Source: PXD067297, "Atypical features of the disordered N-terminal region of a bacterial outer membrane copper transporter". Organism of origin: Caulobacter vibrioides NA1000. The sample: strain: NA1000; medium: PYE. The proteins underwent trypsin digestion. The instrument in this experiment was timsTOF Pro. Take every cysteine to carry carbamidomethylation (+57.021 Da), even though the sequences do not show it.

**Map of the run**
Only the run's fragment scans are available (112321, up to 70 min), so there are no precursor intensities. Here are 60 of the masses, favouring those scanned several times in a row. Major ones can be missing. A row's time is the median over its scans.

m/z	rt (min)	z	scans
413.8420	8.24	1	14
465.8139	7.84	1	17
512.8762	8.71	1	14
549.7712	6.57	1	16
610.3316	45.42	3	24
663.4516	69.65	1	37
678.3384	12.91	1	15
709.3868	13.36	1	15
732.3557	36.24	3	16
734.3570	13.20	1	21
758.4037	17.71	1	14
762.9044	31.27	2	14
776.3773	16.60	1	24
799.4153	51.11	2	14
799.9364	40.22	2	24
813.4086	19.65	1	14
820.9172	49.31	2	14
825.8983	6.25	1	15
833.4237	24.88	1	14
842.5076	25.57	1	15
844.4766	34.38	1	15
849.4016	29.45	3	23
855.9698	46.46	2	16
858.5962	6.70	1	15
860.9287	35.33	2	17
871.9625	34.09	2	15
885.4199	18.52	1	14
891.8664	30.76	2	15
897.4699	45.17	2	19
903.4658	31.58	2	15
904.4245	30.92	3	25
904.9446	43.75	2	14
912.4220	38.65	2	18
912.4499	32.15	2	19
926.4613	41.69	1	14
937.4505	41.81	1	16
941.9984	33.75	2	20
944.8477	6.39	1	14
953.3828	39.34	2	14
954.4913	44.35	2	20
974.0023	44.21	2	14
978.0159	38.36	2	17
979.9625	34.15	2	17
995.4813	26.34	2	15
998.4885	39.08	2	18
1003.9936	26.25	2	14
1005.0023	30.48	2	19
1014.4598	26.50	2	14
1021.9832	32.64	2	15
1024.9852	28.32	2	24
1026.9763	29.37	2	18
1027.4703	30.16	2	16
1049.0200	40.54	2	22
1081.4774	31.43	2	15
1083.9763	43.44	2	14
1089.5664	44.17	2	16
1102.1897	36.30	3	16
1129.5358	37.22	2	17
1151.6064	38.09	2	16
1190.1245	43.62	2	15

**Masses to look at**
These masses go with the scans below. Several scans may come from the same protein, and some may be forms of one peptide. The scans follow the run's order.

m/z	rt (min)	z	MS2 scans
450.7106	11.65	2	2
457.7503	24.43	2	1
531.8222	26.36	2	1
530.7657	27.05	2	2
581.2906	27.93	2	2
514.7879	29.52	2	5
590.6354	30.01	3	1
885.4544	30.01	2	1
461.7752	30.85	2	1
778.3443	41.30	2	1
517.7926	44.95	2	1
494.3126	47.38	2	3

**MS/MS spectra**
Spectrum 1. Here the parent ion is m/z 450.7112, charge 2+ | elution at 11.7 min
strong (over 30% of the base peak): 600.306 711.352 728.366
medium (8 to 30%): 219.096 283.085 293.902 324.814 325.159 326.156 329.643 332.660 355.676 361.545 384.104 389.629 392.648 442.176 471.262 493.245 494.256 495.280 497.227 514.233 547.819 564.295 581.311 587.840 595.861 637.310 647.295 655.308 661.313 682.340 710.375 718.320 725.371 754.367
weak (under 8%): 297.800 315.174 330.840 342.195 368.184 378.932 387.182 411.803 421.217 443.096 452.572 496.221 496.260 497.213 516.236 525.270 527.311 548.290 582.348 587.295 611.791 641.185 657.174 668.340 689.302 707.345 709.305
Interpreted peaks: 219.096 is y2; 332.660 is b7-H2O 2+; 355.676 is y7-H2O 2+; 368.184 is b8-H2O 2+; 387.182 is y4; 496.221 is b5-H2O; 497.213 is b5-NH3; 514.233 is b5; 525.270 is y5-H2O; 600.306 is y6; 728.366 is y7
Candidate peptides:
1. GDQGRPAAE - 95%
Protein: 5-methyltetrahydropteroyltriglutamate--homocysteine methyltransferase (metE, Q9AAW1)

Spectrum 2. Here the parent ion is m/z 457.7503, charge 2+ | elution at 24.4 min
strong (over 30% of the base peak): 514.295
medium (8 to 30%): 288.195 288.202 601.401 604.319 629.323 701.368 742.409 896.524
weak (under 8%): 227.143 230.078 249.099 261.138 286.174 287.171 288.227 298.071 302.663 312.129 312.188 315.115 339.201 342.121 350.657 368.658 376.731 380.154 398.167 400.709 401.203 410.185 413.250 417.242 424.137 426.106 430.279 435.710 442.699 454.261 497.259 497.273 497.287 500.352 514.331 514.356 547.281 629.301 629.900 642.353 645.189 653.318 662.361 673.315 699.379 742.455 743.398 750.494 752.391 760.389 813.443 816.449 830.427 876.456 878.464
Interpreted peaks: 286.174 is b3; 288.202 is y2; 401.203 is b4; 417.242 is y3; 497.273 is y4-NH3; 514.295 is y4; 629.323 is y5; 742.409 is y6; 813.443 is y7
Candidate peptides:
1. TALDPEIR - 99%
Protein: 5-methyltetrahydropteroyltriglutamate--homocysteine methyltransferase (metE, Q9AAW1)

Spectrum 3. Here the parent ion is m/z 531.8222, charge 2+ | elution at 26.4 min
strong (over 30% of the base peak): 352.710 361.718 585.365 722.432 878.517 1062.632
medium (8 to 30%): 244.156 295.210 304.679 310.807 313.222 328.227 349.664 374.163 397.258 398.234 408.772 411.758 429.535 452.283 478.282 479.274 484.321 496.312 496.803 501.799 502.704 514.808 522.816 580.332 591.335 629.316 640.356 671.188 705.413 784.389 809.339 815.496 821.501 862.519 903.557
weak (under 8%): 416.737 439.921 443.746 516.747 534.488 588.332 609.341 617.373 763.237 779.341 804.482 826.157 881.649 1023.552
Interpreted peaks: 328.227 is y3; 352.710 is y6-H2O 2+; 361.718 is y6 2+; 416.737 is b8 2+; 478.282 is b5; 484.321 is y4; 496.312 is y9 2+; 522.816 is precursor-H2O 2+; 585.365 is y5; 705.413 is y6-NH3; 722.432 is y6; 804.482 is y7-NH3; 821.501 is y7; 878.517 is y8
Candidate peptides:
1. ALGVHTRPVL - 99%
Protein: 5-methyltetrahydropteroyltriglutamate--homocysteine methyltransferase (metE, Q9AAW1)

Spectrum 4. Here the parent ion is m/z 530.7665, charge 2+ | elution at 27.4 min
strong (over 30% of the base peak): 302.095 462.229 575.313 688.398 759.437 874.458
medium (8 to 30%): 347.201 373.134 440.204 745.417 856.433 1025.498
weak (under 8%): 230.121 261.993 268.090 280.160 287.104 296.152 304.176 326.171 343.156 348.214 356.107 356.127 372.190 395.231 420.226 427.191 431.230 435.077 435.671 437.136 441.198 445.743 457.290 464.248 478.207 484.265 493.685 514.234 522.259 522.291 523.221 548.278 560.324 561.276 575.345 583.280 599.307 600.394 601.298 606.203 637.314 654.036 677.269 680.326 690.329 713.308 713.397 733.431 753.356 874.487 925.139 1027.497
Interpreted peaks: 302.095 is b3; 347.201 is y3; 373.134 is b4; 462.229 is y4; 464.248 is y9-H2O 2+; 522.259 is precursor-NH3 2+; 575.313 is y5; 599.307 is b6; 688.398 is y6; 759.437 is y7; 874.458 is y8
Candidate peptides:
1. DADALLDTAR - 99%
Protein: 5-methyltetrahydropteroyltriglutamate--homocysteine methyltransferase (metE, Q9AAW1)

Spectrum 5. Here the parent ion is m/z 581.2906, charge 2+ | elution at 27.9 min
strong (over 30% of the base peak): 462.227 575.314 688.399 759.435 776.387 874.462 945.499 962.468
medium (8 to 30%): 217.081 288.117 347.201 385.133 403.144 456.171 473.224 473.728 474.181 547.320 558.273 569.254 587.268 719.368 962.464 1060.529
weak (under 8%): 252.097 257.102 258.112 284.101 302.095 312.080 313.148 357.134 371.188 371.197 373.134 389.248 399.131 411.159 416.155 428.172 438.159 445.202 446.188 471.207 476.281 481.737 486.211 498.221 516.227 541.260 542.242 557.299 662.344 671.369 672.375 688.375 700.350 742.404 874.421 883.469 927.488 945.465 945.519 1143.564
Relative to scan 4, the neutral mass is about 101.05 Da heavier. Recurring here: scan 4's y3, y4, y5, y6, y7 and y8. Moved by the same mass: that scan's b3 to 403.144 (b4 here), b4 to 474.181 (b5 here), b6 to 700.350 (b7 here).
Interpreted peaks: 217.081 is b2; 288.117 is b3; 302.095 is int(DAD); 347.201 is y3; 373.134 is int(DADA); 385.133 is b4-H2O; 403.144 is b4; 445.202 is y4-NH3; 446.188 is a5; 456.171 is b5-H2O; 462.227 is y4; 474.181 is b5; 557.299 is y5-H2O; 569.254 is b6-H2O; 575.314 is y5; 587.268 is b6; 671.369 is y6-NH3; 688.399 is y6; 700.350 is b7; 742.404 is y7-NH3; 759.435 is y7; 874.462 is y8; 927.488 is y9-H2O; 945.499 is y9; 1060.529 is y10
Candidate peptides:
1. TDADALLDTAR - 99%
Protein: 5-methyltetrahydropteroyltriglutamate--homocysteine methyltransferase (metE, Q9AAW1)

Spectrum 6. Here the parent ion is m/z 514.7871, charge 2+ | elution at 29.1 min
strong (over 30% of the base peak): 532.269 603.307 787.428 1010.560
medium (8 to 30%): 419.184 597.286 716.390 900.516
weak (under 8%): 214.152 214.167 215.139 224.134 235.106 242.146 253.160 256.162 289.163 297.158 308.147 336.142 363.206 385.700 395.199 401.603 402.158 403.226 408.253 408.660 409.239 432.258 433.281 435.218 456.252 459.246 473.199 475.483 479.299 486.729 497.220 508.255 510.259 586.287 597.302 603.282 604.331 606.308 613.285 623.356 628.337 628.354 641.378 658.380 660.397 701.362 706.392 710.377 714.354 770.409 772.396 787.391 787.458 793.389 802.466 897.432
Interpreted peaks: 214.152 is a2; 242.146 is b2; 385.700 is y7-NH3 2+; 402.158 is y3-NH3; 409.239 is b4-NH3; 419.184 is y3; 432.258 is b8-H2O 2+; 456.252 is int(AIRD); 479.299 is b5-H2O; 532.269 is y4; 603.307 is y5; 716.390 is y6; 787.428 is y7; 900.516 is y8
Candidate peptides:
1. QIALAIRDE - 99%
Protein: 5-methyltetrahydropteroyltriglutamate--homocysteine methyltransferase (metE, Q9AAW1)

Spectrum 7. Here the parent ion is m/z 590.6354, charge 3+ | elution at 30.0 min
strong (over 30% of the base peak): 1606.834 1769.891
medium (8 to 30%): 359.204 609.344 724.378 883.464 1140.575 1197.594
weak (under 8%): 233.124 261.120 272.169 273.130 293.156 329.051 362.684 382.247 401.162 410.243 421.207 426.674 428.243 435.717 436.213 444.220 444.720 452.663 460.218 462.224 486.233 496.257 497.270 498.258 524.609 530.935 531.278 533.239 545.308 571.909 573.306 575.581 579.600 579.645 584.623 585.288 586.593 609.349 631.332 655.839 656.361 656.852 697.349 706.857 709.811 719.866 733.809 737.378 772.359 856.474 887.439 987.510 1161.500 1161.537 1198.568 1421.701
Interpreted peaks: 233.124 is a2; 261.120 is b2; 272.169 is y2; 359.204 is y3; 362.684 is y6 2+; 435.717 is y7-NH3 2+; 444.220 is y7 2+; 460.218 is b4; 496.257 is y4; 545.308 is a5; 573.306 is b5; 584.623 is precursor-H2O 3+; 609.349 is y5; 655.839 is y12 2+; 697.349 is b13-H2O 2+; 719.866 is y13 2+; 724.378 is y6; 883.464 is b9; 887.439 is y7; 1140.575 is y10; 1161.537 is b11; 1197.594 is y11; 1421.701 is y13-NH3; 1606.834 is y15; 1769.891 is precursor
Candidate peptides:
1. YPAQIGPGVYDIHSPR - 99%
Protein: 5-methyltetrahydropteroyltriglutamate--homocysteine methyltransferase (metE, Q9AAW1)

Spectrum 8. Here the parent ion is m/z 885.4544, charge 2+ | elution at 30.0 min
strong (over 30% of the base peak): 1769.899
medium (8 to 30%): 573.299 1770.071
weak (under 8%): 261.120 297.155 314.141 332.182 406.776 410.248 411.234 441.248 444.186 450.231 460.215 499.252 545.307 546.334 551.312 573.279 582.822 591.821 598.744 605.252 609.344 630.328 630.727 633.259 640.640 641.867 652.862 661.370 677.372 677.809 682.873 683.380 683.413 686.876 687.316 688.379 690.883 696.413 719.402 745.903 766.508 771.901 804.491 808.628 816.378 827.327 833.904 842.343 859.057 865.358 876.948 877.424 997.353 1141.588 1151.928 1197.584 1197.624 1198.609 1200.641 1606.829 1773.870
Interpreted peaks: 261.120 is b2; 460.215 is b4; 545.307 is a5; 573.299 is b5; 609.344 is y5; 630.328 is b6; 876.948 is precursor-NH3 2+; 1197.584 is y11; 1606.829 is y15
Candidate peptides:
1. YPAQIGPGVYDIHSPR - 50%
Protein: 5-methyltetrahydropteroyltriglutamate--homocysteine methyltransferase (metE, Q9AAW1), if the peptide is right

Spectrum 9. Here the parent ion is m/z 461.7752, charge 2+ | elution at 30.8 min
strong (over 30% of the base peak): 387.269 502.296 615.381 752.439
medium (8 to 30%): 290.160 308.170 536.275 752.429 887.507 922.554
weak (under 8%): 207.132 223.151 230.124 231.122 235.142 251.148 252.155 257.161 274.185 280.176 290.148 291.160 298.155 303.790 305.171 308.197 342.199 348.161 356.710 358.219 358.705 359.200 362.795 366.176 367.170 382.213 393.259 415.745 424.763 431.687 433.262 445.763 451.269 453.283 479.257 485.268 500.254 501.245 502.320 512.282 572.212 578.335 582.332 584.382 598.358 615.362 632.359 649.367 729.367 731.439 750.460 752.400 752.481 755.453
Interpreted peaks: 251.148 is int(LH); 257.161 is y2-NH3; 274.185 is y2; 280.176 is a3; 290.160 is b3-H2O; 308.170 is b3; 308.197 is y5 2+; 342.199 is int(LDL); 366.176 is int(HLD); 387.269 is y3; 433.262 is y7 2+; 479.257 is int(LHLD); 485.268 is y4-NH3; 502.296 is y4; 536.275 is b5; 598.358 is y5-NH3; 615.381 is y5; 649.367 is b6; 752.439 is y6
Candidate peptides:
1. GLHLDLVR - 99%
Protein: 5-methyltetrahydropteroyltriglutamate--homocysteine methyltransferase (metE, Q9AAW1)

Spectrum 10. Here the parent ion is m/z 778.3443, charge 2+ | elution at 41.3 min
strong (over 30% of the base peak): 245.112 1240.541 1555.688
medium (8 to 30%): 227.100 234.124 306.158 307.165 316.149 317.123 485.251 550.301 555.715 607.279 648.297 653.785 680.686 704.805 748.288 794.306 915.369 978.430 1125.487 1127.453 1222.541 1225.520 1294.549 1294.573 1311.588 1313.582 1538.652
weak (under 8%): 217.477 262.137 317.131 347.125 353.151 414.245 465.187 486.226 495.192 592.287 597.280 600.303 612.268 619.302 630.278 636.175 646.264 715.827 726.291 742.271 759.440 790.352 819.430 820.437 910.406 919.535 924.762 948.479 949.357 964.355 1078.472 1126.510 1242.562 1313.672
Interpreted peaks: 227.100 is y2-H2O; 245.112 is y2; 306.158 is a2; 316.149 is y3; 485.251 is int(HYLA); 555.715 is b8-NH3 2+; 592.287 is y5; 612.268 is b9-NH3 2+; 646.264 is b5-H2O; 1127.453 is b8; 1222.541 is y10; 1240.541 is b9; 1294.549 is b10-NH3; 1311.588 is b10; 1555.688 is precursor
Candidate peptides:
1. WFDTNYHYLAPE - 80%
Protein: 5-methyltetrahydropteroyltriglutamate--homocysteine methyltransferase (metE, Q9AAW1), if the peptide is right

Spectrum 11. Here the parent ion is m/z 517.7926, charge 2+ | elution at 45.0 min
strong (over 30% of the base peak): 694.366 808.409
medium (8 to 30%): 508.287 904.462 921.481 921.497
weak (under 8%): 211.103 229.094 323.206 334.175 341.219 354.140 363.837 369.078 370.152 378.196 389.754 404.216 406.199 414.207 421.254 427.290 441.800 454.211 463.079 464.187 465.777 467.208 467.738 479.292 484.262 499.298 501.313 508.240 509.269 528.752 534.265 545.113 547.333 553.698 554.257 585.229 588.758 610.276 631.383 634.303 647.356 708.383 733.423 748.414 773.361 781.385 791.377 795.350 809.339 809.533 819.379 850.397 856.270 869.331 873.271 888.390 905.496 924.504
Interpreted peaks: 323.206 is b3-H2O; 334.175 is int(SFV); 341.219 is b3; 421.254 is y3; 508.287 is y4; 694.366 is y5; 791.377 is y6-NH3; 808.409 is y6; 904.462 is y7-NH3; 921.497 is y7
Candidate peptides:
1. ILNWSFVR - 99%
Protein: 5-methyltetrahydropteroyltriglutamate--homocysteine methyltransferase (metE, Q9AAW1)

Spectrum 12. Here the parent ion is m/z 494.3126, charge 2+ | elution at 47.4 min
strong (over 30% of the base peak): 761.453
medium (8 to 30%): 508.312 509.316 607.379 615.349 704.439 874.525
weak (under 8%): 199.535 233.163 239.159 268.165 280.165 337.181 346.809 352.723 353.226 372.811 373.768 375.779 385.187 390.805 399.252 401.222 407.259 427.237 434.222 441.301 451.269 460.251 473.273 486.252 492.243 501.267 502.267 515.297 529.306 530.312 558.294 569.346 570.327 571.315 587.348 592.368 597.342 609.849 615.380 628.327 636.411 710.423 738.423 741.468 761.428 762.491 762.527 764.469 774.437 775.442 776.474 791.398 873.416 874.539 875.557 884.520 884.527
Interpreted peaks: 268.165 is int(LGP); 352.723 is y6 2+; 407.259 is y3; 508.312 is y4; 607.379 is y5; 704.439 is y6; 710.423 is b7-H2O; 761.453 is y7; 874.539 is y8
Candidate peptides:
1. LLGPVTFLK - 99%
Protein: 5-methyltetrahydropteroyltriglutamate--homocysteine methyltransferase (metE, Q9AAW1)

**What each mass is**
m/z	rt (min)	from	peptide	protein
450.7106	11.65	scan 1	GDQGRPAAE	metE
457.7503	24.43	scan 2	TALDPEIR	metE
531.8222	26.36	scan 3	ALGVHTRPVL	metE
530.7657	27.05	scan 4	DADALLDTAR	metE
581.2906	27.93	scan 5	TDADALLDTAR	metE
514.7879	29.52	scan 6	QIALAIRDE	metE
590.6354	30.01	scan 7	YPAQIGPGVYDIHSPR	metE
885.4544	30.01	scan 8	YPAQIGPGVYDIHSPR (only a guess)	metE, if the peptide is right
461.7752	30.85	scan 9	GLHLDLVR	metE
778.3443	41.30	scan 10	WFDTNYHYLAPE (uncertain)	metE, if the peptide is right
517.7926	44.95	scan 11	ILNWSFVR	metE
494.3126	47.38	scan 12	LLGPVTFLK	metE

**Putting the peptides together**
- Scans 1, 2, 3, 4, 5, 6, 7, 9, 11 and 12: 10 peptides of 5-methyltetrahydropteroyltriglutamate--homocysteine methyltransferase (metE, Q9AAW1). These scans cover residues 31-41, 102-110, 167-184, 279-286, 357-364, 582-589, 600-608 and 706-721 of its 777 residues. Scans 8 and 10 may belong here too.